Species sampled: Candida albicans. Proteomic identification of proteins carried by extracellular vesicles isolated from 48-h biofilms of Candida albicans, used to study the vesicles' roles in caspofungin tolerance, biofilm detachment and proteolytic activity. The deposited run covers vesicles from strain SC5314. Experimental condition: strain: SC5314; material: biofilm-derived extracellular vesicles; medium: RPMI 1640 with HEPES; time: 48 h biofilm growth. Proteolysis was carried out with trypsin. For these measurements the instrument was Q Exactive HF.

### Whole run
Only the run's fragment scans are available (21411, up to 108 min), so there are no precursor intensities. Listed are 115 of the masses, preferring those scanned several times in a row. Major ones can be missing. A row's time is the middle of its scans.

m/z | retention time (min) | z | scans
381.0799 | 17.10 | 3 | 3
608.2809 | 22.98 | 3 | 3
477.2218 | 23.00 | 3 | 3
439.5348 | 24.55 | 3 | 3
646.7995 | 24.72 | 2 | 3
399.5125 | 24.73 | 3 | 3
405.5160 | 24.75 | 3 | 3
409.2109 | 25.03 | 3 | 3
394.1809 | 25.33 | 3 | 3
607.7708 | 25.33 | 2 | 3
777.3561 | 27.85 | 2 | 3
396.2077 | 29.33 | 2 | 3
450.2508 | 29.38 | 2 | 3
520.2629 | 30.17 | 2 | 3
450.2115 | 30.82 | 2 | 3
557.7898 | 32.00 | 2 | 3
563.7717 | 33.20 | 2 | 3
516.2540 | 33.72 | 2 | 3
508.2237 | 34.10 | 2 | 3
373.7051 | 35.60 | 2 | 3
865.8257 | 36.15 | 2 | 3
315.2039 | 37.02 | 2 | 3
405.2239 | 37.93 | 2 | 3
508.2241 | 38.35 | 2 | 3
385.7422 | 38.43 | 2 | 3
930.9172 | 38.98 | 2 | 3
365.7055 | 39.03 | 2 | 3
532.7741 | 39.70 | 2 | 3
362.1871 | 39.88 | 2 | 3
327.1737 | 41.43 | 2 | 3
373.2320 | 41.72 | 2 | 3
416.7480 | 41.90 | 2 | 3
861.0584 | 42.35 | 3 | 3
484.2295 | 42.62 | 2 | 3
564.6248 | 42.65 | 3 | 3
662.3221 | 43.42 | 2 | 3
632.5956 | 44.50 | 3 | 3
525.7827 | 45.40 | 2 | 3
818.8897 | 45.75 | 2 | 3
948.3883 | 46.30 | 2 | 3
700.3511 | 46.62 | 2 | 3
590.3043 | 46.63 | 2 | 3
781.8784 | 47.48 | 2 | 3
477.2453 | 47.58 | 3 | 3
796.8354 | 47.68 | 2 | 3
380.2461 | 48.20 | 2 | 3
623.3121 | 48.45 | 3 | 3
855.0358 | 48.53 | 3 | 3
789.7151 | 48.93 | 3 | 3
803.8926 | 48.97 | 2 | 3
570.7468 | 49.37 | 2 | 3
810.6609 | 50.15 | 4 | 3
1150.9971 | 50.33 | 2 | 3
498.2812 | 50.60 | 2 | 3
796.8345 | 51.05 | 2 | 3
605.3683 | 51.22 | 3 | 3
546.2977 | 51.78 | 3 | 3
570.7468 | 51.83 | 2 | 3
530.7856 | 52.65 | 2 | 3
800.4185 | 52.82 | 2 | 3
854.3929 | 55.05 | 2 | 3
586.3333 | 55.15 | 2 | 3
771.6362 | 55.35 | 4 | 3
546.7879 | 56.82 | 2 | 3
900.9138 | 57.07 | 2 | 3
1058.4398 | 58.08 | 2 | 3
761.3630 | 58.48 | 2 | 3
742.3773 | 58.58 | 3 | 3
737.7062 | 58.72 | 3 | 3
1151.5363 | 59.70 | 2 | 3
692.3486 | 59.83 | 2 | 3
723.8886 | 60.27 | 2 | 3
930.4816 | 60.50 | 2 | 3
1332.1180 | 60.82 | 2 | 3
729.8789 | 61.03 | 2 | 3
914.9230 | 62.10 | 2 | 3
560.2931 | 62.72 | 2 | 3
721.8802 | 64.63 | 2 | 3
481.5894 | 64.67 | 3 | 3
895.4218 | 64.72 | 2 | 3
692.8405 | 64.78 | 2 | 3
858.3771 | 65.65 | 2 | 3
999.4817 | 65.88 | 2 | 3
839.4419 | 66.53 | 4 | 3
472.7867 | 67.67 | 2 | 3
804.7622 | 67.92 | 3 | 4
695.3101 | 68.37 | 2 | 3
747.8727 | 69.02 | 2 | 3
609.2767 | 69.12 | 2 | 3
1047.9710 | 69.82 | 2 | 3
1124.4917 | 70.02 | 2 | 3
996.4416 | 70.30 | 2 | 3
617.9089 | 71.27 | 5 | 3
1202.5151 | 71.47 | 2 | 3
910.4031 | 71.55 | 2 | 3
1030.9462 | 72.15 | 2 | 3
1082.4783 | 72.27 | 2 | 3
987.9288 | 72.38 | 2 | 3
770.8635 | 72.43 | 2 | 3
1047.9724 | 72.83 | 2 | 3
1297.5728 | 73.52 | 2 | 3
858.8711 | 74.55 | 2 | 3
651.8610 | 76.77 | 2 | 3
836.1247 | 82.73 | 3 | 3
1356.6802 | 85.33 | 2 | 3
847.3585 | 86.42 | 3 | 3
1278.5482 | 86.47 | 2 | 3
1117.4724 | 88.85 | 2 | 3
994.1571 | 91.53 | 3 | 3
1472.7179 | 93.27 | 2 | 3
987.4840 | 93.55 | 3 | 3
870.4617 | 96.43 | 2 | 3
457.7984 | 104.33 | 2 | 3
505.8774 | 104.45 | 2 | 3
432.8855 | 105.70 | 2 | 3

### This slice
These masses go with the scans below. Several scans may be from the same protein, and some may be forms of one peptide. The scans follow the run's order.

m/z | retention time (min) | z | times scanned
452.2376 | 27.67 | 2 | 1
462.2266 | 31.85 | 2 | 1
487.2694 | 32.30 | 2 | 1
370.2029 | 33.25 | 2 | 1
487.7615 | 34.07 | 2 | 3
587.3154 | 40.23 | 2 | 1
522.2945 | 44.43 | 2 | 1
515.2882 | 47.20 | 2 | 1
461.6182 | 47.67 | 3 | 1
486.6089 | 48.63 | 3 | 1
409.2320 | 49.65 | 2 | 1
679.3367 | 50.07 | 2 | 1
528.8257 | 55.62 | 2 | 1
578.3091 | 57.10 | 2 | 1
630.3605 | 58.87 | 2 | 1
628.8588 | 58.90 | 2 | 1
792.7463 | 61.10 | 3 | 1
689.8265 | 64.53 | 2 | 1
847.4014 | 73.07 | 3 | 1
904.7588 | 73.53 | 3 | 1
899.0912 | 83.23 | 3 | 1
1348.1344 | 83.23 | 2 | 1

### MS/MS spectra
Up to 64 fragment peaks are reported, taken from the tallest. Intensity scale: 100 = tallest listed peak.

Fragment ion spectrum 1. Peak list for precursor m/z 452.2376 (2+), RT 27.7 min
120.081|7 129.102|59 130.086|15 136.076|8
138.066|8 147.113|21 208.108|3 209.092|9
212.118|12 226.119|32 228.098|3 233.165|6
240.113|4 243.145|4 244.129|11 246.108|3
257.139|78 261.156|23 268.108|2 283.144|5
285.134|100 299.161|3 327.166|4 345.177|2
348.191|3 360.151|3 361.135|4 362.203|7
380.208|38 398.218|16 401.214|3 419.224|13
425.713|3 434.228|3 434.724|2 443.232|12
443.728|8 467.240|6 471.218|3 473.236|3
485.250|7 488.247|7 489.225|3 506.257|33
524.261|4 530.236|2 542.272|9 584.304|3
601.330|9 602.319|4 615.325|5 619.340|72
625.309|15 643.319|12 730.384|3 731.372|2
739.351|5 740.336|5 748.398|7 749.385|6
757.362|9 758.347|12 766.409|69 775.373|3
Fragment assignments: 147.11 (y1 +K) | 261.16 (y2 +N) | 362.20 (y3 +T) | 419.22 (y4 +G) | 506.26 (y5 +S) | 619.34 (y6 +L) | 766.41 (y7 +F) | 285.13 (b2 +HF) | 398.22 (b3 +L) | 485.25 (b4 +S) | 542.27 (b5 +G) | 643.32 (b6 +T) | 757.36 (b7 +N) | 129.10 (y1-H2O) | 130.09 (y1-NH3) | 243.15 (y2-H2O) | 244.13 (y2-NH3) | 345.18 (y3-NH3) | 401.21 (y4-H2O) | 488.25 (y5-H2O) | 489.23 (y5-NH3) | 601.33 (y6-H2O) | 602.32 (y6-NH3) | 748.40 (y7-H2O) | 749.39 (y7-NH3) | 380.21 (b3-H2O) | 467.24 (b4-H2O) | 524.26 (b5-H2O) | 625.31 (b6-H2O) | 739.35 (b7-H2O) | 740.34 (b7-NH3) | 257.14 (a2) | 615.33 (a6) | 443.23 (precursor-H2O++) | 443.73 (precursor-NH3++) | 228.10 (int SGT-H2O) | 246.11 (int SGT) | 348.19 (int FLS) | 360.15 (int SGTN) | 120.08 (immonium F)
Shortlist:
* HFLSGTNK - confident, 99%
From: Lipase 4 (LIP4, Q9P8W1)

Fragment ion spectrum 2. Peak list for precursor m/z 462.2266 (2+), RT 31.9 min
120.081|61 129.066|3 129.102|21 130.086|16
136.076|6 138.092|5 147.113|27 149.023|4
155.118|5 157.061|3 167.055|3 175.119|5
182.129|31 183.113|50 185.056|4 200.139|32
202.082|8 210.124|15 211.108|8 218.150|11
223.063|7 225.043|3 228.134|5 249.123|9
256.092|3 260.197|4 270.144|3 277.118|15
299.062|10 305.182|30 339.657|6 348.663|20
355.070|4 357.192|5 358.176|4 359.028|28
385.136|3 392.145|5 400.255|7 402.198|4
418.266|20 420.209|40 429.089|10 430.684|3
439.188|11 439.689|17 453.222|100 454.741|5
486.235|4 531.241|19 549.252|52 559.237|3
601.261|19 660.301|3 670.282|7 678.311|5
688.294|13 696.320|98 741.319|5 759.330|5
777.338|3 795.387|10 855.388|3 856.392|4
Fragment assignments: 147.11 (y1 +K) | 218.15 (y2 +A) | 305.18 (y3 +S) | 420.21 (y4 +D) | 549.25 (y5 +E) | 696.32 (y6 +F) | 348.66 (y6++) | 795.39 (y7 +V) | 228.13 (b2 +QV) | 777.34 (b7) | 129.10 (y1-H2O) | 130.09 (y1-NH3) | 402.20 (y4-H2O) | 531.24 (y5-H2O) | 678.31 (y6-H2O) | 339.66 (y6-H2O++) | 210.12 (b2-H2O) | 211.11 (b2-NH3) | 357.19 (b3-H2O) | 358.18 (b3-NH3) | 486.24 (b4-H2O) | 601.26 (b5-H2O) | 688.29 (b6-H2O) | 759.33 (b7-H2O) | 200.14 (a2) | 453.22 (precursor-H2O++) | 249.12 (int FE-CO) | 277.12 (int FE) | 392.15 (int FED) | 120.08 (immonium F)
Shortlist:
* QVFEDSAK - confident, 99%
From: Lipase 4 (LIP4, Q9P8W1) (or a close relative)

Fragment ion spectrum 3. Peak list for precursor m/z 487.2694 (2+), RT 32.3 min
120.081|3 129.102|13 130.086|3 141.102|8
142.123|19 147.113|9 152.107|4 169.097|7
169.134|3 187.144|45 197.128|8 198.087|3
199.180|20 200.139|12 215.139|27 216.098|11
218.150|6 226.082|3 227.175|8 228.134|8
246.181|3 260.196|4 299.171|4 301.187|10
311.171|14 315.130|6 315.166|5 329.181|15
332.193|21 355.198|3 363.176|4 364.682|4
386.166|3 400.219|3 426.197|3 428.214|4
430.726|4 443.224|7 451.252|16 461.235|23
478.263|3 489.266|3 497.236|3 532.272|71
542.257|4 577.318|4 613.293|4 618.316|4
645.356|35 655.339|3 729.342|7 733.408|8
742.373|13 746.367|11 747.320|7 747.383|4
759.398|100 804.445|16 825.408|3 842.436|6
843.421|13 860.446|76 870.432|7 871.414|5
Fragment assignments: 147.11 (y1 +K) | 218.15 (y2 +A) | 332.19 (y3 +N) | 461.24 (y4 +E) | 532.27 (y5 +A) | 645.36 (y6 +L) | 759.40 (y7 +N) | 860.45 (y8 +T) | 430.73 (y8++) | 215.14 (b2 +IT) | 329.18 (b3 +N) | 129.10 (y1-H2O) | 130.09 (y1-NH3) | 200.14 (y2-H2O) | 315.17 (y3-NH3) | 443.22 (y4-H2O) | 742.37 (y7-NH3) | 842.44 (y8-H2O) | 843.42 (y8-NH3) | 197.13 (b2-H2O) | 311.17 (b3-H2O) | 187.14 (a2) | 301.19 (a3) | 478.26 (precursor-H2O++) | 198.09 (int TN-H2O) | 216.10 (int TN) | 228.13 (int NL) | 299.17 (int NLA) | 315.13 (int AEN) | 386.17 (int AENA) | 400.22 (int TNLA) | 428.21 (int NLAE)
Shortlist:
* ITNLAENAK - confident, 99%
From: a variant or close relative of Lipase 4 (LIP4, Q9P8W1)

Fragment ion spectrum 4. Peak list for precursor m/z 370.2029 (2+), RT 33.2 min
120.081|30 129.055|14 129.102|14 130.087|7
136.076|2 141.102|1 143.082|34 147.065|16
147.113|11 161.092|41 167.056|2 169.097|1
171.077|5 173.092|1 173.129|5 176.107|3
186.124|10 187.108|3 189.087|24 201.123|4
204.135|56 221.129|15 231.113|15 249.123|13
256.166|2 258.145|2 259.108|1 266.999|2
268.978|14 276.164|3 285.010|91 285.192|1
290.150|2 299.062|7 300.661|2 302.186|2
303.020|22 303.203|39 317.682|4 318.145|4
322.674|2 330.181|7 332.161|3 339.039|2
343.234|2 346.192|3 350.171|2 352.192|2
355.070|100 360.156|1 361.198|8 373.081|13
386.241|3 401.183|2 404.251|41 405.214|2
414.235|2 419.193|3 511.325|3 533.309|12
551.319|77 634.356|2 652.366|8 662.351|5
Fragment assignments: 147.11 (y1 +K) | 204.14 (y2 +G) | 303.20 (y3 +V) | 404.25 (y4 +T) | 551.32 (y5 +F) | 276.16 (y5++) | 652.37 (y6 +T) | 189.09 (b2 +ST) | 129.10 (y1-H2O) | 130.09 (y1-NH3) | 186.12 (y2-H2O) | 187.11 (y2-NH3) | 285.19 (y3-H2O) | 386.24 (y4-H2O) | 533.31 (y5-H2O) | 634.36 (y6-H2O) | 317.68 (y6-H2O++) | 171.08 (b2-H2O) | 318.15 (b3-H2O) | 419.19 (b4-H2O) | 161.09 (a2) | 361.20 (precursor-H2O++) | 173.13 (int TV-CO) | 201.12 (int TV) | 221.13 (int TF-CO) | 231.11 (int TF-H2O) | 249.12 (int TF) | 258.15 (int TVG) | 332.16 (int TFT-H2O) | 350.17 (int TFT) | 405.21 (int FTVG) | 120.08 (immonium F)
Shortlist:
* STFTVGK - confident, 99%
From: Lipase 4 (LIP4, Q9P8W1) (or a close relative)

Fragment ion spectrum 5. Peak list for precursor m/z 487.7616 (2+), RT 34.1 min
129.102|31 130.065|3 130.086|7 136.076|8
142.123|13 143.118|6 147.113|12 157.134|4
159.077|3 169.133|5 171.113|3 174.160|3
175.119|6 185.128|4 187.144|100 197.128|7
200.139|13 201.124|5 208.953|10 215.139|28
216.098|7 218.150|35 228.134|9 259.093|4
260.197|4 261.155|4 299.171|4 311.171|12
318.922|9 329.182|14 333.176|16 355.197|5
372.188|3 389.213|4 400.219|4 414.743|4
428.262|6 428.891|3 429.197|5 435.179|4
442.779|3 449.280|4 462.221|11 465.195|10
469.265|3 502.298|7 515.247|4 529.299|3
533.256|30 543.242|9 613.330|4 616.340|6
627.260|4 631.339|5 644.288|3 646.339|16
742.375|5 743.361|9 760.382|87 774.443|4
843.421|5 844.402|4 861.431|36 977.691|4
Fragment assignments: 147.11 (y1 +K) | 218.15 (y2 +A) | 333.18 (y3 +D) | 462.22 (y4 +E) | 533.26 (y5 +A) | 646.34 (y6 +L) | 760.38 (y7 +N) | 861.43 (y8 +T) | 215.14 (b2 +IT) | 329.18 (b3 +N) | 129.10 (y1-H2O) | 130.09 (y1-NH3) | 200.14 (y2-H2O) | 201.12 (y2-NH3) | 515.25 (y5-H2O) | 742.38 (y7-H2O) | 743.36 (y7-NH3) | 843.42 (y8-H2O) | 844.40 (y8-NH3) | 197.13 (b2-H2O) | 311.17 (b3-H2O) | 187.14 (a2) | 157.13 (int LA-CO) | 185.13 (int LA) | 216.10 (int TN) | 228.13 (int NL) | 299.17 (int NLA) | 400.22 (int TNLA) | 429.20 (int LAED)
Shortlist:
* ITNLAEDAK - leaning, 75%
* ITNIAEDAK - doubtful, 20%
The I/L forms fit the peaks equally well.
From: Lipase 4 (LIP4, Q9P8W1) (or a close relative)

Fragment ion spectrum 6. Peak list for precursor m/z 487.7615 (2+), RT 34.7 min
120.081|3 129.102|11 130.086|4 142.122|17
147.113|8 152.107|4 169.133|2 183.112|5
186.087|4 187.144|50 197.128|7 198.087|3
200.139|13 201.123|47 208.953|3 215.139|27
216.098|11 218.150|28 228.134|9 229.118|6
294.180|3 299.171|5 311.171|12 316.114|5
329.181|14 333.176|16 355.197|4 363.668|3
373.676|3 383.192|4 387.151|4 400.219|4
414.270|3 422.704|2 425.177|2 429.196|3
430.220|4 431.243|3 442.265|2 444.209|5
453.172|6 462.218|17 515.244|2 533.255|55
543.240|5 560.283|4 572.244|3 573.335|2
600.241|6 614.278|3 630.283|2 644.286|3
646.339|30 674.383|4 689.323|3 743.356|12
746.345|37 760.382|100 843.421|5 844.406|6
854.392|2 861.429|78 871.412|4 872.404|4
Fragment assignments: 147.11 (y1 +K) | 218.15 (y2 +A) | 333.18 (y3 +D) | 462.22 (y4 +E) | 533.26 (y5 +A) | 646.34 (y6 +L) | 760.38 (y7 +N) | 861.43 (y8 +T) | 215.14 (b2 +IT) | 329.18 (b3 +N) | 442.27 (b4 +L) | 129.10 (y1-H2O) | 130.09 (y1-NH3) | 200.14 (y2-H2O) | 201.12 (y2-NH3) | 444.21 (y4-H2O) | 515.24 (y5-H2O) | 743.36 (y7-NH3) | 843.42 (y8-H2O) | 844.41 (y8-NH3) | 422.70 (y8-NH3++) | 197.13 (b2-H2O) | 311.17 (b3-H2O) | 187.14 (a2) | 414.27 (a4) | 198.09 (int TN-H2O) | 216.10 (int TN) | 228.13 (int NL) | 299.17 (int NLA) | 316.11 (int AED) | 387.15 (int AEDA) | 400.22 (int TNLA) | 429.20 (int LAED)
Shortlist:
* ITNLAEDAK - leaning, 75%
* ITNIAEDAK - doubtful, 20%
The I/L forms fit the peaks equally well.
From: Lipase 4 (LIP4, Q9P8W1) (or a close relative)

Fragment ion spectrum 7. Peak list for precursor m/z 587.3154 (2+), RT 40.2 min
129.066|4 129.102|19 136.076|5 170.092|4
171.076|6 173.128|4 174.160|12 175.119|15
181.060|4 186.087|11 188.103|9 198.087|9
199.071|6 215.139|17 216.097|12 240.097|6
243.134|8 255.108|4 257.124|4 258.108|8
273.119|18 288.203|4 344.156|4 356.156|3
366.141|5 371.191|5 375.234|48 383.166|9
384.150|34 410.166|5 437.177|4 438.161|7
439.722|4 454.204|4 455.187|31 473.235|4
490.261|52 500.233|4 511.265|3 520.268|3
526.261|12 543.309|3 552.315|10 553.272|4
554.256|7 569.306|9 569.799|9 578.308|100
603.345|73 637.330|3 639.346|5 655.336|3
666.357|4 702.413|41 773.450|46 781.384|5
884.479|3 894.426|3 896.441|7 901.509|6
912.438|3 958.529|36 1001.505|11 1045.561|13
Fragment assignments: 175.12 (y1 +R) | 288.20 (y2 +I) | 375.23 (y3 +S) | 490.26 (y4 +N[Deamidated]) | 603.35 (y5 +L) | 702.41 (y6 +V) | 773.45 (y7 +A) | 901.51 (y8 +Q) | 958.53 (y9 +G) | 1045.56 (y10 +S) | 216.10 (b2 +QS) | 273.12 (b3 +G) | 473.24 (y4-NH3) | 884.48 (y8-NH3) | 198.09 (b2-H2O) | 199.07 (b2-NH3) | 255.11 (b3-H2O) | 383.17 (b4-H2O) | 384.15 (b4-NH3) | 454.20 (b5-H2O) | 455.19 (b5-NH3) | 553.27 (b6-H2O) | 554.26 (b6-NH3) | 666.36 (b7-H2O) | 781.38 (b8-H2O) | 188.10 (a2) | 578.31 (precursor-H2O++) | 186.09 (int GQ) | 257.12 (int GQA) | 344.16 (int SGQA)
Shortlist:
* QSGQAVLN[Deamidated]SIR - confident, 99%
From: Lipase 4 (LIP4, Q9P8W1) (or a close relative)

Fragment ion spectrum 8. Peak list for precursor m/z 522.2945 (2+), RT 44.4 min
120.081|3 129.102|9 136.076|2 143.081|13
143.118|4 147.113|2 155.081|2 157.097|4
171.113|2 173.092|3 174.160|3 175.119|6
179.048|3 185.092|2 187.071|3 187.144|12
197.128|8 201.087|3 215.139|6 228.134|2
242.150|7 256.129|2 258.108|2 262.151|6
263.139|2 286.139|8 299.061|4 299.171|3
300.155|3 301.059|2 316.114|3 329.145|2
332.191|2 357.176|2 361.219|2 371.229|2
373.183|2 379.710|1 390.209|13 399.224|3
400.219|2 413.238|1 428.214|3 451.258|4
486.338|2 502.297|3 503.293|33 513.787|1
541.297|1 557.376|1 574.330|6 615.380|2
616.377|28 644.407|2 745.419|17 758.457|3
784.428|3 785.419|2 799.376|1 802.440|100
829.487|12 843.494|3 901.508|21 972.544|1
Fragment assignments: 175.12 (y1 +R) | 262.15 (y2 +S) | 390.21 (y3 +Q) | 503.29 (y4 +L) | 616.38 (y5 +I) | 745.42 (y6 +E) | 802.44 (y7 +G) | 901.51 (y8 +V) | 451.26 (y8++) | 972.54 (y9 +A) | 143.08 (b2 +AA) | 242.15 (b3 +V) | 299.17 (b4 +G) | 428.21 (b5 +E) | 541.30 (b6 +I) | 373.18 (y3-NH3) | 784.43 (y7-H2O) | 785.42 (y7-NH3) | 513.79 (precursor-NH3++) | 129.10 (int VG-CO) | 143.12 (int AV-CO) | 157.10 (int VG) | 171.11 (int AV) | 187.07 (int GE) | 228.13 (int AVG) | 286.14 (int VGE) | 300.16 (int GEI) | 357.18 (int AVGE) | 399.22 (int VGEI) | 413.24 (int GEIL)
Shortlist:
* AAVGEILQSR - confident, 99%
From: Lipase 4 (LIP4, Q9P8W1)
Likely co-fragmented peptide: TLANSALVVR (2+), giving 215.14 (b2) | 400.22 (b4) | 486.34 (y4) | 557.38 (y5) | 644.41 (y6) | 829.49 (y8)

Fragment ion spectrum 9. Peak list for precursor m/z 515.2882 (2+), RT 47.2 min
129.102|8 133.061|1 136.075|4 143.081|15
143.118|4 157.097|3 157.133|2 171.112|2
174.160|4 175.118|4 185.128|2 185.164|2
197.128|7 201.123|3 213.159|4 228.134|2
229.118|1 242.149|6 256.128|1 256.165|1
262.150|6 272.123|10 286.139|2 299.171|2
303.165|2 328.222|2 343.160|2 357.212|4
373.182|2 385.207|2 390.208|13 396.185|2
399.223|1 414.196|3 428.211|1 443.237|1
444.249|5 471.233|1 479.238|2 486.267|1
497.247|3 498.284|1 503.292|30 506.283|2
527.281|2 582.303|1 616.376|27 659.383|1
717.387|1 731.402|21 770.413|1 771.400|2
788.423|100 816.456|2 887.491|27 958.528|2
Fragment assignments: 175.12 (y1 +R) | 262.15 (y2 +S) | 390.21 (y3 +Q) | 503.29 (y4 +L) | 616.38 (y5 +I) | 731.40 (y6 +D) | 788.42 (y7 +G) | 887.49 (y8 +V) | 444.25 (y8++) | 958.53 (y9 +A) | 143.08 (b2 +AA) | 242.15 (b3 +V) | 299.17 (b4 +G) | 414.20 (b5 +D) | 527.28 (b6 +I) | 373.18 (y3-NH3) | 486.27 (y4-NH3) | 770.41 (y7-H2O) | 771.40 (y7-NH3) | 396.19 (b5-H2O) | 506.28 (precursor-H2O++) | 129.10 (int VG-CO) | 143.12 (int AV-CO) | 157.10 (int VG) | 171.11 (int AV) | 201.12 (int DI-CO) | 228.13 (int AVG) | 229.12 (int DI) | 272.12 (int VGD) | 286.14 (int GDI) | 343.16 (int AVGD) | 385.21 (int VGDI) | 399.22 (int GDIL)
Shortlist:
* AAVGDILQSR - confident, 99%
From: a variant or close relative of Lipase 4 (LIP4, Q9P8W1)

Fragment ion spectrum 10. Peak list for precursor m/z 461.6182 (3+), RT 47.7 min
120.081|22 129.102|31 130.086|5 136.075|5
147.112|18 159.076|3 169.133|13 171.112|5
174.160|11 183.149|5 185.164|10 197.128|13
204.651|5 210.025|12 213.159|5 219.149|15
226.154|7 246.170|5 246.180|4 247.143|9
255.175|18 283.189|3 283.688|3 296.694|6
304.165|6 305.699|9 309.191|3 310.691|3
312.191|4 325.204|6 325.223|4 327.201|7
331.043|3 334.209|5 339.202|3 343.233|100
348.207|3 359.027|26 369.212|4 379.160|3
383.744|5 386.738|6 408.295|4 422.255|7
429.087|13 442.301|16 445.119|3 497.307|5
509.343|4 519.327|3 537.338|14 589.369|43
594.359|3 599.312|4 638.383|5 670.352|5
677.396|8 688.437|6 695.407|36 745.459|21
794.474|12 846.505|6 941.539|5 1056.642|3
Fragment assignments: 147.11 (y1 +K) | 246.18 (y2 +V) | 343.23 (y3 +P) | 442.30 (y4 +V) | 589.37 (y5 +F) | 688.44 (y6 +V) | 745.46 (y7 +G) | 846.51 (y8 +T) | 1056.64 (y10 +PI) | 327.20 (b3 +TPK) | 537.34 (b5 +PI) | 638.38 (b6 +T) | 695.41 (b7 +G) | 348.21 (b7++) | 794.47 (b8 +V) | 941.54 (b9 +F) | 129.10 (y1-H2O) | 130.09 (y1-NH3) | 325.22 (y3-H2O) | 309.19 (b3-H2O) | 519.33 (b5-H2O) | 310.69 (b6-H2O++) | 677.40 (b7-H2O) | 339.20 (b7-H2O++) | 171.11 (a2) | 509.34 (a5) | 159.08 (int TG) | 169.13 (int VP-CO) | 197.13 (int VP) | 219.15 (int VF-CO) | 226.15 (int PK) | 247.14 (int VF) | 304.17 (int GVF) | 312.19 (int PIT) | 369.21 (int PITG) | 594.36 (int PKPITG) | 120.08 (immonium F)
Shortlist:
* TPKPITGVFVPVK - confident, 99%
From: Lipase 4 (LIP4, Q9P8W1)

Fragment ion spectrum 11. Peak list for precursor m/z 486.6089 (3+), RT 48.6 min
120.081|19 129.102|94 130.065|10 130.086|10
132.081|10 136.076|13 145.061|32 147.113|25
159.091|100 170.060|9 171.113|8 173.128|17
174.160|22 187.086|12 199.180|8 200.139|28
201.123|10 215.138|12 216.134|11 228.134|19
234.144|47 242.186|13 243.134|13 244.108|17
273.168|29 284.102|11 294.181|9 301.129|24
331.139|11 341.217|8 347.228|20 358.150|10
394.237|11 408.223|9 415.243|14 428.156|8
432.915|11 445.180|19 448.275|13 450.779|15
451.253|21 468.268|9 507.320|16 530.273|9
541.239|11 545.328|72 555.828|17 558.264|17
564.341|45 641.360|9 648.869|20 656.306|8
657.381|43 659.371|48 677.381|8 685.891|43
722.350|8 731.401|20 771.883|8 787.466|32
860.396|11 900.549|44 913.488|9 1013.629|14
Fragment assignments: 147.11 (y1 +K) | 234.14 (y2 +S) | 347.23 (y3 +I) | 448.28 (y4 +T) | 545.33 (y5 +P) | 273.17 (y5++) | 659.37 (y6 +N) | 787.47 (y7 +K) | 394.24 (y7++) | 900.55 (y8 +L) | 450.78 (y8++) | 1013.63 (y9 +I) | 507.32 (y9++) | 564.34 (y10++ +N) | 657.38 (y11++ +W) | 685.89 (y12++ +G) | 145.06 (b2 +SG) | 331.14 (b3 +W) | 445.18 (b4 +N) | 558.26 (b5 +I) | 913.49 (b8 +LKN) | 129.10 (y1-H2O) | 130.09 (y1-NH3) | 216.13 (y2-H2O) | 641.36 (y6-H2O) | 555.83 (y10-NH3++) | 648.87 (y11-NH3++) | 677.38 (y12-NH3++) | 428.16 (b4-NH3) | 541.24 (b5-NH3) | 530.27 (a5) | 173.13 (int IS-CO) | 200.14 (int NI-CO) | 201.12 (int IS) | 215.14 (int TI) | 228.13 (int NI) | 242.19 (int LK) | 244.11 (int GW) | 301.13 (int WN) | 341.22 (int NIL) | 358.15 (int GWN) | 159.09 (immonium W)
Shortlist:
* SGWNILKNPTISK - confident, 99%
From: Lipase 4 (LIP4, Q9P8W1)

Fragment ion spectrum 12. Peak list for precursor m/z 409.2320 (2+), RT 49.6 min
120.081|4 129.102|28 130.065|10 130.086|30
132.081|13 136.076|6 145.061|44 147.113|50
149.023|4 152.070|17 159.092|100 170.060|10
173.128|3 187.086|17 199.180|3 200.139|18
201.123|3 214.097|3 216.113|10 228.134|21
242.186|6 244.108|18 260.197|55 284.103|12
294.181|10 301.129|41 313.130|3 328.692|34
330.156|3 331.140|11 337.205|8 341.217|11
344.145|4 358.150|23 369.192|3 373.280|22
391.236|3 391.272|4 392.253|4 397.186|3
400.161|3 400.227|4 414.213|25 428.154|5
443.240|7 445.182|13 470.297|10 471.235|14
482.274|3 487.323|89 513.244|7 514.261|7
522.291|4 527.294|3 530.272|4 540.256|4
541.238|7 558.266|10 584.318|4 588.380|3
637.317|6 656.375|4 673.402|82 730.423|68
Against scan 11, this peptide measures about 640.36 Da lighter. Recurring here: that scan's b2, b3, b4, b5 and y1. Moved by the same mass, divided by the ion's charge: that scan's y8 to 260.20 (y2 here), y9 to 373.28 (y3 here), y11++ to 337.21 (y5++ here).
Fragment assignments: 147.11 (y1 +K) | 260.20 (y2 +L) | 373.28 (y3 +I) | 487.32 (y4 +N) | 673.40 (y5 +W) | 337.21 (y5++) | 730.42 (y6 +G) | 145.06 (b2 +SG) | 331.14 (b3 +W) | 445.18 (b4 +N) | 558.27 (b5 +I) | 129.10 (y1-H2O) | 130.09 (y1-NH3) | 242.19 (y2-H2O) | 470.30 (y4-NH3) | 656.38 (y5-NH3) | 328.69 (y5-NH3++) | 313.13 (b3-H2O) | 428.15 (b4-NH3) | 540.26 (b5-H2O) | 541.24 (b5-NH3) | 530.27 (a5) | 400.23 (precursor-H2O++) | 200.14 (int NI-CO) | 216.11 (int GW-CO) | 228.13 (int NI) | 244.11 (int GW) | 301.13 (int WN) | 341.22 (int NIL) | 358.15 (int GWN) | 414.21 (int WNI) | 471.24 (int GWNI) | 527.29 (int WNIL) | 159.09 (immonium W)
Shortlist:
* SGWNILK - confident, 99%
From: Lipase 4 (LIP4, Q9P8W1)

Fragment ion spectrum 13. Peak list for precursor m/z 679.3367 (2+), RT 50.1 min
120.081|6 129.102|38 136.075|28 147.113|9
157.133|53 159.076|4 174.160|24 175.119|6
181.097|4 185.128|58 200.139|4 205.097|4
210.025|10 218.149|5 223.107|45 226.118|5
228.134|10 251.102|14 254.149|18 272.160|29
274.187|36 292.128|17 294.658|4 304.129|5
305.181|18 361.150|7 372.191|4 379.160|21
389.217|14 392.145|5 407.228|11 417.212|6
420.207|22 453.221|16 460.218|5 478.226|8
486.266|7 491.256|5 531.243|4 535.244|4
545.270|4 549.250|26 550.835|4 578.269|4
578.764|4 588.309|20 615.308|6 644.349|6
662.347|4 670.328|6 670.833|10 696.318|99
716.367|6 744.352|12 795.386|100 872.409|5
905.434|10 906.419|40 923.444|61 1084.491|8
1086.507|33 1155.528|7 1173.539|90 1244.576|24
Compared with scan 2, this peptide measures about 434.22 Da heavier. Shared peaks include scan 2's y1, y2, y3, y4, y5, y6 and y7. Moved by the same mass: that scan's b2 to 662.35 (b6 here).
Fragment assignments: 147.11 (y1 +K) | 218.15 (y2 +A) | 305.18 (y3 +S) | 420.21 (y4 +D) | 549.25 (y5 +E) | 696.32 (y6 +F) | 795.39 (y7 +V) | 923.44 (y8 +Q) | 1086.51 (y9 +Y) | 1173.54 (y10 +S) | 1244.58 (y11 +A) | 185.13 (b2 +LA) | 272.16 (b3 +S) | 662.35 (b6 +YQV) | 129.10 (y1-H2O) | 200.14 (y2-H2O) | 531.24 (y5-H2O) | 905.43 (y8-H2O) | 906.42 (y8-NH3) | 453.22 (y8-H2O++) | 535.24 (y9-NH3++) | 1155.53 (y10-H2O) | 578.27 (y10-H2O++) | 578.76 (y10-NH3++) | 254.15 (b3-H2O) | 417.21 (b4-H2O) | 545.27 (b5-H2O) | 157.13 (a2) | 670.33 (precursor-H2O++) | 159.08 (int AS) | 223.11 (int SY-CO) | 228.13 (int QV) | 251.10 (int SY) | 292.13 (int YQ) | 361.15 (int SYQ-H2O) | 379.16 (int SYQ) | 392.15 (int FED) | 478.23 (int SYQV) | 120.08 (immonium F) | 136.08 (immonium Y) | 670.83 (precursor-H2O++ iso1)
Shortlist:
* LASYQVFEDSAK - confident, 99%
From: Lipase 4 (LIP4, Q9P8W1)

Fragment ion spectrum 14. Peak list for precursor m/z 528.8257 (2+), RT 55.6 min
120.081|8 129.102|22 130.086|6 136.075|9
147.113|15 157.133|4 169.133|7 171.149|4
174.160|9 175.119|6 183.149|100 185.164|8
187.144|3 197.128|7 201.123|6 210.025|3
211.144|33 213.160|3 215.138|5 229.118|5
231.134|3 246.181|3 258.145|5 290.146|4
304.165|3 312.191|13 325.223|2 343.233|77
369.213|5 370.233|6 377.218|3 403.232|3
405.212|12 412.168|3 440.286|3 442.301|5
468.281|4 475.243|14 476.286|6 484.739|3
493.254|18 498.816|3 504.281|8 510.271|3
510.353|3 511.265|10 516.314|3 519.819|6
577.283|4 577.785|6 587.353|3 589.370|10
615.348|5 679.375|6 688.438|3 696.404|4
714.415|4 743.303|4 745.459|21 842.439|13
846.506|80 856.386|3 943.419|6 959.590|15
Compared with scan 10, the neutral mass is about 326.20 Da lighter. Shared peaks include that scan's y1, y2, y3, y4, y5, y6, y7 and y8. Shifted by that mass: that scan's b5 to 211.14 (b2 here), b6 to 312.19 (b3 here), b7 to 369.21 (b4 here), b8 to 468.28 (b5 here), b9 to 615.35 (b6 here).
Fragment assignments: 147.11 (y1 +K) | 246.18 (y2 +V) | 343.23 (y3 +P) | 442.30 (y4 +V) | 589.37 (y5 +F) | 688.44 (y6 +V) | 745.46 (y7 +G) | 846.51 (y8 +T) | 959.59 (y9 +I) | 211.14 (b2 +PI) | 312.19 (b3 +T) | 369.21 (b4 +G) | 468.28 (b5 +V) | 615.35 (b6 +F) | 714.42 (b7 +V) | 129.10 (y1-H2O) | 130.09 (y1-NH3) | 325.22 (y3-H2O) | 696.40 (b7-H2O) | 183.15 (a2) | 440.29 (a5) | 587.35 (a6) | 519.82 (precursor-H2O++) | 169.13 (int VP-CO) | 187.14 (int IT-CO) | 197.13 (int VP) | 215.14 (int IT) | 258.15 (int TGV) | 304.17 (int GVF) | 403.23 (int GVFV) | 405.21 (int TGVF) | 120.08 (immonium F)
Shortlist:
* PITGVFVPVK - confident, 99%
From: Lipase 4 (LIP4, Q9P8W1)

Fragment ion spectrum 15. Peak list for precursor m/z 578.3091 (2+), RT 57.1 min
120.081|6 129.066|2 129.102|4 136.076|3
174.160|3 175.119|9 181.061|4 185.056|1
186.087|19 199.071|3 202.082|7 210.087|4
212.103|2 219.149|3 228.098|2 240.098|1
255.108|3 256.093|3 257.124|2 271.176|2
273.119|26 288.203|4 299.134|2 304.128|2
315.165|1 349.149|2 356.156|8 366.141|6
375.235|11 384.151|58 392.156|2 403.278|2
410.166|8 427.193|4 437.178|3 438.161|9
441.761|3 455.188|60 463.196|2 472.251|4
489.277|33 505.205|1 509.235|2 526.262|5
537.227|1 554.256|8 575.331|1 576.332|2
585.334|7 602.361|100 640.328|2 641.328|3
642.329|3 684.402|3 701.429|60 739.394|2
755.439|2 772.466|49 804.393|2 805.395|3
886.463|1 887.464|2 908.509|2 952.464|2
Relative to scan 7, this peptide measures about 18.01 Da lighter. Recurring here: that scan's y1, y2 and y3.
Fragment assignments: 175.12 (y1 +R) | 288.20 (y2 +I) | 375.24 (y3 +S) | 489.28 (y4 +N) | 602.36 (y5 +L) | 701.43 (y6 +V) | 772.47 (y7 +A) | 199.07 (b2 +[Gln->pyro-Glu]-QS) | 256.09 (b3 +G) | 384.15 (b4 +Q) | 455.19 (b5 +A) | 554.26 (b6 +V) | 271.18 (y2-NH3) | 472.25 (y4-NH3) | 585.33 (y5-NH3) | 684.40 (y6-NH3) | 755.44 (y7-NH3) | 441.76 (y8-H2O++) | 181.06 (b2-H2O) | 366.14 (b4-H2O) | 437.18 (b5-H2O) | 438.16 (b5-NH3) | 537.23 (b6-NH3) | 228.10 (a3) | 356.16 (a4) | 427.19 (a5) | 526.26 (a6) | 186.09 (int GQ) | 202.08 (int NS) | 255.11 (int SGQ-H2O) | 257.12 (int GQA) | 273.12 (int SGQ) | 315.17 (int LNS)
Shortlist:
* [Gln->pyro-Glu]-QSGQAVLNSIR - confident, 99%
From: Lipase 4 (LIP4, Q9P8W1) (or a close relative)

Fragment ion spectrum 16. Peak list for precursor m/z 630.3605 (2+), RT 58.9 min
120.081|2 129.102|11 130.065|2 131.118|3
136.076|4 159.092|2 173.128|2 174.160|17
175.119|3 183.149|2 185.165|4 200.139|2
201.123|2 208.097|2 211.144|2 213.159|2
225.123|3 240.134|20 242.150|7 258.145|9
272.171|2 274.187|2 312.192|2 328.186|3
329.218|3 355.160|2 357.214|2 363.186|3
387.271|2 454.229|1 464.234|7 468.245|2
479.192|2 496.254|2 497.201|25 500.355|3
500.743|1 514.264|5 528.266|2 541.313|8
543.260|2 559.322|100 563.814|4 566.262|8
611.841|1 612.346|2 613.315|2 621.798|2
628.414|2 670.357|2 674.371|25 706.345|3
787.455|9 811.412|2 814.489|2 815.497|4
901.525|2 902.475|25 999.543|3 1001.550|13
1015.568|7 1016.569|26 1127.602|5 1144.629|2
Fragment assignments: 175.12 (y1 +R) | 274.19 (y2 +V) | 387.27 (y3 +L) | 500.36 (y4 +L) | 628.41 (y5 +Q) | 814.49 (y6 +W) | 901.53 (y7 +S) | 1015.57 (y8 +N) | 242.15 (b2 +IQ) | 225.12 (b2-NH3) | 159.09 (immonium W) | 815.50 (y6 iso1) | 1016.57 (y8 iso1)
Shortlist:
* IQNSWQLLVR isolated at M+3 - leaning, 65%
* IQN[Deamidated]SWQLLVR isolated at M+2 - doubtful, 20%
Deamidation and a 13C precursor both add about 1 Da.
From: Lipase 4 (LIP4, Q9P8W1) (or a close relative)

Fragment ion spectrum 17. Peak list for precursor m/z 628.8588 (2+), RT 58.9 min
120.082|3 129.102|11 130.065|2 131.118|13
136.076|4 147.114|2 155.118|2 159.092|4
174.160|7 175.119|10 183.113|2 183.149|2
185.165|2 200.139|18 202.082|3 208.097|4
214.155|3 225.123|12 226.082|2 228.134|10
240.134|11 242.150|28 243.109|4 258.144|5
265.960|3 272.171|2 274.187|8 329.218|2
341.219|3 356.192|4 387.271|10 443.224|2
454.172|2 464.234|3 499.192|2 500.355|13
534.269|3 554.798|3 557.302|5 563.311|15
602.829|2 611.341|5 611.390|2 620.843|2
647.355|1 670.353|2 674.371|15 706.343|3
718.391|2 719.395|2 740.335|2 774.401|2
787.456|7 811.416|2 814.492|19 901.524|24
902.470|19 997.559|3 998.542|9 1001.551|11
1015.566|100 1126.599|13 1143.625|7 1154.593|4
Fragment assignments: 175.12 (y1 +R) | 274.19 (y2 +V) | 387.27 (y3 +L) | 500.36 (y4 +L) | 814.49 (y6 +WQ) | 901.52 (y7 +S) | 1015.57 (y8 +N) | 1143.63 (y9 +Q) | 242.15 (b2 +IQ) | 356.19 (b3 +N) | 443.22 (b4 +S) | 611.39 (y5-NH3) | 997.56 (y8-H2O) | 998.54 (y8-NH3) | 1126.60 (y9-NH3) | 563.31 (y9-H2O++) | 225.12 (b2-NH3) | 740.34 (b6-NH3) | 214.16 (a2) | 202.08 (int NS) | 243.11 (int QN) | 159.09 (immonium W)
Shortlist:
* IQNSWQLLVR - confident, 99%
From: Lipase 4 (LIP4, Q9P8W1) (or a close relative)

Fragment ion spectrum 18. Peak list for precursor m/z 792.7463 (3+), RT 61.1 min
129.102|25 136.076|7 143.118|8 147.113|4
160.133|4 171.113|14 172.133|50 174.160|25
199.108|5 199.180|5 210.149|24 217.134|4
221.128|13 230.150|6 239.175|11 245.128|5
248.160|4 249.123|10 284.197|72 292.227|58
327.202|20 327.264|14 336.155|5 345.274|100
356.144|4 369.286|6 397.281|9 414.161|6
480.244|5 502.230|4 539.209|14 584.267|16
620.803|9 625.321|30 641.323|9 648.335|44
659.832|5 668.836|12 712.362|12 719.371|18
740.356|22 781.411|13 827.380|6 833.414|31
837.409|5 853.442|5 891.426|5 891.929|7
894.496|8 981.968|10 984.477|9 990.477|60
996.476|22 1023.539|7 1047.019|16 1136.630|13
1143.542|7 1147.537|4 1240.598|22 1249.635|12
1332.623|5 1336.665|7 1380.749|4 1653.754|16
Fragment assignments: 147.11 (y1 +K) | 480.24 (y4 +GFE) | 648.34 (y6 +PA) | 719.37 (y7 +A) | 833.41 (y8 +N) | 996.48 (y9 +Y) | 1143.54 (y10 +F) | 1240.60 (y11 +P) | 620.80 (y11++) | 1653.75 (y15) | 827.38 (y15++) | 891.43 (y16++ +K) | 990.48 (y18++ +PT) | 1047.02 (y19++ +L) | 171.11 (b2 +GL) | 284.20 (b3 +I) | 397.28 (b4 +L) | 1136.63 (b11) | 1380.75 (b13 +PF) | 129.10 (y1-H2O) | 981.97 (y18-NH3++) | 143.12 (a2) | 369.29 (a4) | 327.20 (int PTK) | 414.16 (int PSND) | 502.23 (int PAGFE) | 136.08 (immonium Y) | 891.93 (y16++ iso1)
Shortlist:
* GLILPTKPSNDPFYNAPAGFEK - confident, 99%
From: Lipase 4 (LIP4, Q9P8W1)

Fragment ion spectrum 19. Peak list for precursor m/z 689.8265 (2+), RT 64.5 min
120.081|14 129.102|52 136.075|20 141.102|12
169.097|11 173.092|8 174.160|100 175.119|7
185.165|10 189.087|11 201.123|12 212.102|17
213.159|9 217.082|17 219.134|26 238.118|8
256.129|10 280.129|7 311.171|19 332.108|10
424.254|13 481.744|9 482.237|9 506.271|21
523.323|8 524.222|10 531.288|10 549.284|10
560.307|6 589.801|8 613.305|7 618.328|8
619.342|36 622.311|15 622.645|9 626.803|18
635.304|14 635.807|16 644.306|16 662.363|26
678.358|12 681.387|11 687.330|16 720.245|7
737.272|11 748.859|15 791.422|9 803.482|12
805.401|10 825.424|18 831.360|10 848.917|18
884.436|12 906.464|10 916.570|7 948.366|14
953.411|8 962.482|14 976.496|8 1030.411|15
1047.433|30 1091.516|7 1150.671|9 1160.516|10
Fragment assignments: 219.13 (y2 +VT) | 217.08 (b2 +SE) | 332.11 (b3 +D) | 737.27 (b7) | 948.37 (b9 +PN) | 1047.43 (b10 +V) | 1160.52 (b11 +I) | 201.12 (y2-H2O) | 720.25 (b7-NH3) | 1030.41 (b10-NH3) | 189.09 (a2) | 120.08 (immonium F)
Shortlist:
* SEDSFGNPNVIVT - confident, 99%
From: Lipase 4 (LIP4, Q9P8W1) (or a close relative)

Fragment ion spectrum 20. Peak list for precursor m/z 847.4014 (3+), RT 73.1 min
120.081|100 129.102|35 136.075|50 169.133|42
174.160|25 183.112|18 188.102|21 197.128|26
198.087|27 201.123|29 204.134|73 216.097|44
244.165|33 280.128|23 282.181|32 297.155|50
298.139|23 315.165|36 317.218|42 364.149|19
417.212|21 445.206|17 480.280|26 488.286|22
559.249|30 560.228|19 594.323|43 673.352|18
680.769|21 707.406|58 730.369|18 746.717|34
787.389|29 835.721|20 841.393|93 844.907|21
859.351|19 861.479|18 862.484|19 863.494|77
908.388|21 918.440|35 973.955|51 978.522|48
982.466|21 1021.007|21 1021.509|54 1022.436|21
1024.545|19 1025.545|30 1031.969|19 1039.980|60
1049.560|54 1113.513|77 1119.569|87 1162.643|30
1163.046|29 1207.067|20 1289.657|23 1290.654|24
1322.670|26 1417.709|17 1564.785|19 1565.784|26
Fragment assignments: 204.13 (y2 +GK) | 317.22 (y3 +I) | 480.28 (y4 +Y) | 594.32 (y5 +N) | 707.41 (y6 +I) | 863.49 (y8 +GV) | 978.52 (y9 +D) | 1049.56 (y10 +A) | 1162.64 (y11 +L) | 1322.67 (y12 +C[Carbamidomethyl]) | 730.37 (y13++ +H) | 787.39 (y14++ +N) | 844.91 (y15++ +D) | 918.44 (y16++ +F) | 982.47 (y17++ +Q) | 1039.98 (y18++ +D) | 1113.51 (y19++ +F) | 1163.05 (y20++ +V) | 216.10 (b2 +QS) | 315.17 (b3 +V) | 129.10 (y1-H2O) | 198.09 (b2-H2O) | 297.16 (b3-H2O) | 298.14 (b3-NH3) | 445.21 (b4-NH3) | 559.25 (b5-H2O) | 560.23 (b5-NH3) | 680.77 (b11-H2O++) | 859.35 (b15-NH3++) | 908.39 (b16-H2O++) | 1022.44 (b18-NH3++) | 188.10 (a2) | 841.39 (precursor-H2O+++) | 120.08 (immonium F) | 136.08 (immonium Y)
Shortlist:
* QSVFDQFDNHC[Carbamidomethyl]LADGVINYIGK - confident, 99%
From: Lipase 4 (LIP4, Q9P8W1)

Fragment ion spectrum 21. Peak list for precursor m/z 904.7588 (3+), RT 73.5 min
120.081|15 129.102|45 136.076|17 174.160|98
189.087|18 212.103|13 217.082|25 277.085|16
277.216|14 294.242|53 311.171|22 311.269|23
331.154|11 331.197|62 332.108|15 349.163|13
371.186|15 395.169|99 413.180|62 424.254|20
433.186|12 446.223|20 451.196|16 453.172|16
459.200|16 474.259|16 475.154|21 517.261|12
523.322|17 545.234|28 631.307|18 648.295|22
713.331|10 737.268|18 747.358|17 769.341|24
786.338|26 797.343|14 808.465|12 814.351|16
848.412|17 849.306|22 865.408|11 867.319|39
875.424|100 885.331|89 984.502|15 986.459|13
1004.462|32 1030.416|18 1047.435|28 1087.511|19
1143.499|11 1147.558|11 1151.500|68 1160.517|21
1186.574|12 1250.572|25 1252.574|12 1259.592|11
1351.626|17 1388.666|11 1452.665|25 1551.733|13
Fragment assignments: 331.20 (y3 +PSK) | 446.22 (y4 +D) | 517.26 (y5 +A) | 631.31 (y6 +N) | 875.42 (y8 +PF) | 1004.46 (y9 +E) | 1151.50 (y10 +M[Oxidation]) | 1250.57 (y11 +V) | 1351.63 (y12 +T) | 1452.67 (y13 +T) | 1551.73 (y14 +V) | 217.08 (b2 +SE) | 332.11 (b3 +D) | 737.27 (b7) | 1047.44 (b10 +PNV) | 1160.52 (b11 +I) | 1259.59 (b12 +V) | 129.10 (y1-H2O) | 986.46 (y9-H2O) | 1186.57 (y11-CH4SO) | 1388.67 (y13-CH4SO) | 1030.42 (b10-NH3) | 1143.50 (b11-NH3) | 189.09 (a2) | 311.17 (int PNV) | 424.25 (int PNVI) | 523.32 (int PNVIV) | 545.23 (int PFNAD) | 120.08 (immonium F)
Shortlist:
* SEDSFGNPNVIVTTVM[Oxidation]EPFNADPSK isolated at M+1 - confident, 99%
From: Lipase 4 (LIP4, Q9P8W1)

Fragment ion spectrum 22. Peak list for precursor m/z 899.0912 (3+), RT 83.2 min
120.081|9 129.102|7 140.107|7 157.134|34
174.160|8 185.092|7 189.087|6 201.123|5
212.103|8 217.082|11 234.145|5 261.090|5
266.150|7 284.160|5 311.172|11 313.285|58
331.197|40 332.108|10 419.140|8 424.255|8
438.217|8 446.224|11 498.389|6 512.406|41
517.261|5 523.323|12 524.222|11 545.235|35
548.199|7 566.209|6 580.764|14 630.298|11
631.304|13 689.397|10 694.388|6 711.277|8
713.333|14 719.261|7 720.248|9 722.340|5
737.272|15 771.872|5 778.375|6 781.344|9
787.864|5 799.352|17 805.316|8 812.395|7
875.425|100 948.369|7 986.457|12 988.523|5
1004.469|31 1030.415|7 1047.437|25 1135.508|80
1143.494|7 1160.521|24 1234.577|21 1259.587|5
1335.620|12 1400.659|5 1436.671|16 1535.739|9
Compared with scan 19, this peptide measures about 1316.61 Da heavier. The peaks in common include that scan's b2, b3, b7, b9, b10 and b11. Shifted by that mass: scan 19's y2 to 1535.74 (y14 here).
Fragment assignments: 234.15 (y2 +SK) | 331.20 (y3 +P) | 446.22 (y4 +D) | 517.26 (y5 +A) | 631.30 (y6 +N) | 778.38 (y7 +F) | 875.43 (y8 +P) | 438.22 (y8++) | 1004.47 (y9 +E) | 1135.51 (y10 +M) | 1234.58 (y11 +V) | 1335.62 (y12 +T) | 1436.67 (y13 +T) | 1535.74 (y14 +V) | 217.08 (b2 +SE) | 332.11 (b3 +D) | 419.14 (b4 +S) | 566.21 (b5 +F) | 737.27 (b7 +GN) | 948.37 (b9 +PN) | 1047.44 (b10 +V) | 1160.52 (b11 +I) | 1259.59 (b12 +V) | 129.10 (y1-H2O) | 986.46 (y9-H2O) | 548.20 (b5-H2O) | 719.26 (b7-H2O) | 720.25 (b7-NH3) | 1030.42 (b10-NH3) | 1143.49 (b11-NH3) | 189.09 (a2) | 185.09 (int PS) | 201.12 (int VT) | 212.10 (int NP) | 261.09 (int ME) | 311.17 (int PNV) | 424.26 (int PNVI) | 523.32 (int PNVIV) | 545.24 (int PFNAD) | 120.08 (immonium F)
Shortlist:
* SEDSFGNPNVIVTTVMEPFNADPSK - confident, 99%
From: Lipase 4 (LIP4, Q9P8W1)

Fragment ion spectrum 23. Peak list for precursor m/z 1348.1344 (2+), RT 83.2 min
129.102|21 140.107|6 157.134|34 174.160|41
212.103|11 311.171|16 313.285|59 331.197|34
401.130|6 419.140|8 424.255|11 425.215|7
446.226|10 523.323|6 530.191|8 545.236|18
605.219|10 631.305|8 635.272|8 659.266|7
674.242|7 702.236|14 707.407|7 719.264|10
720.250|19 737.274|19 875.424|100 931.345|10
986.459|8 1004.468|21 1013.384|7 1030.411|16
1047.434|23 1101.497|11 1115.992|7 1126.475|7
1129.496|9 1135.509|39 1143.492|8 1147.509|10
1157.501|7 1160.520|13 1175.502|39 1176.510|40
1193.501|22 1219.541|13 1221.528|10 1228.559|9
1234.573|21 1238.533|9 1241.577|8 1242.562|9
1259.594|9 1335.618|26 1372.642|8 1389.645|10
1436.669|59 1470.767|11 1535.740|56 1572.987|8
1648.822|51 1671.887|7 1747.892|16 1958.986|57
The same neutral mass as scan 22, at another charge and at about the same time. Recurring here: scan 22's y6, y8, y9, y10, y11, y12, y13 and y14.
Fragment assignments: 331.20 (y3 +PSK) | 446.23 (y4 +D) | 631.31 (y6 +NA) | 875.42 (y8 +PF) | 1004.47 (y9 +E) | 1135.51 (y10 +M) | 1234.57 (y11 +V) | 1335.62 (y12 +T) | 1436.67 (y13 +T) | 1535.74 (y14 +V) | 1648.82 (y15 +I) | 1747.89 (y16 +V) | 1958.99 (y18 +PN) | 419.14 (b4) | 737.27 (b7 +FGN) | 1047.43 (b10 +PNV) | 1160.52 (b11 +I) | 1259.59 (b12 +V) | 129.10 (y1-H2O) | 986.46 (y9-H2O) | 401.13 (b4-H2O) | 605.22 (b6-H2O) | 719.26 (b7-H2O) | 720.25 (b7-NH3) | 931.35 (b9-NH3) | 1030.41 (b10-NH3) | 1143.49 (b11-NH3) | 1241.58 (b12-H2O) | 1242.56 (b12-NH3) | 212.10 (int NP) | 311.17 (int PNV) | 424.26 (int PNVI) | 425.22 (int NPNV) | 523.32 (int PNVIV) | 545.24 (int PFNAD)
Shortlist:
* SEDSFGNPNVIVTTVMEPFNADPSK - confident, 99%
From: Lipase 4 (LIP4, Q9P8W1)

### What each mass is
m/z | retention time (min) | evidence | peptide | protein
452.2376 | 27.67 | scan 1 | HFLSGTNK | LIP4
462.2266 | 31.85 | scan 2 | QVFEDSAK | LIP4 (or a close relative)
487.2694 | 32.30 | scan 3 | ITNLAENAK | a variant or close relative of LIP4
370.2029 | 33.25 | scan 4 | STFTVGK | LIP4 (or a close relative)
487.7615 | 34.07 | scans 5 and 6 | ITNLAEDAK (I or L uncertain) | LIP4 (or a close relative)
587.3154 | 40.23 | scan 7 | QSGQAVLN[Deamidated]SIR | LIP4 (or a close relative)
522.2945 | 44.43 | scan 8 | AAVGEILQSR | LIP4
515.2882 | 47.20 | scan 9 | AAVGDILQSR | a variant or close relative of LIP4
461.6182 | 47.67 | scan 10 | TPKPITGVFVPVK | LIP4
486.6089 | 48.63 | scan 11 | SGWNILKNPTISK | LIP4
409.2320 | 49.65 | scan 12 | SGWNILK | LIP4
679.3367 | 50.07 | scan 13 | LASYQVFEDSAK | LIP4
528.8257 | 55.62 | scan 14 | PITGVFVPVK | LIP4
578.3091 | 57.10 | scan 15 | [Gln->pyro-Glu]-QSGQAVLNSIR | LIP4 (or a close relative)
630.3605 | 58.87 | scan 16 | IQNSWQLLVR isolated at M+3 (uncertain) | LIP4 (or a close relative)
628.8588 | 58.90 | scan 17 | IQNSWQLLVR | LIP4 (or a close relative)
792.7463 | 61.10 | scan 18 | GLILPTKPSNDPFYNAPAGFEK | LIP4
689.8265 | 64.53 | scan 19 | SEDSFGNPNVIVT | LIP4 (or a close relative)
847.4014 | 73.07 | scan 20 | QSVFDQFDNHC[Carbamidomethyl]LADGVINYIGK | LIP4
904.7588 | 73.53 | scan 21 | SEDSFGNPNVIVTTVM[Oxidation]EPFNADPSK isolated at M+1 | LIP4
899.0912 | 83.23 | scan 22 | SEDSFGNPNVIVTTVMEPFNADPSK | LIP4
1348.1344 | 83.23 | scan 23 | SEDSFGNPNVIVTTVMEPFNADPSK | LIP4

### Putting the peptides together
- Scans 1, 2, 3, 4, 5, 6, 7, 8, 9, 10, 11, 12, 13, 14, 15, 16, 17, 18, 19, 20, 21, 22 and 23: 18 peptides of Lipase 4 (LIP4, Q9P8W1) or of its close relatives.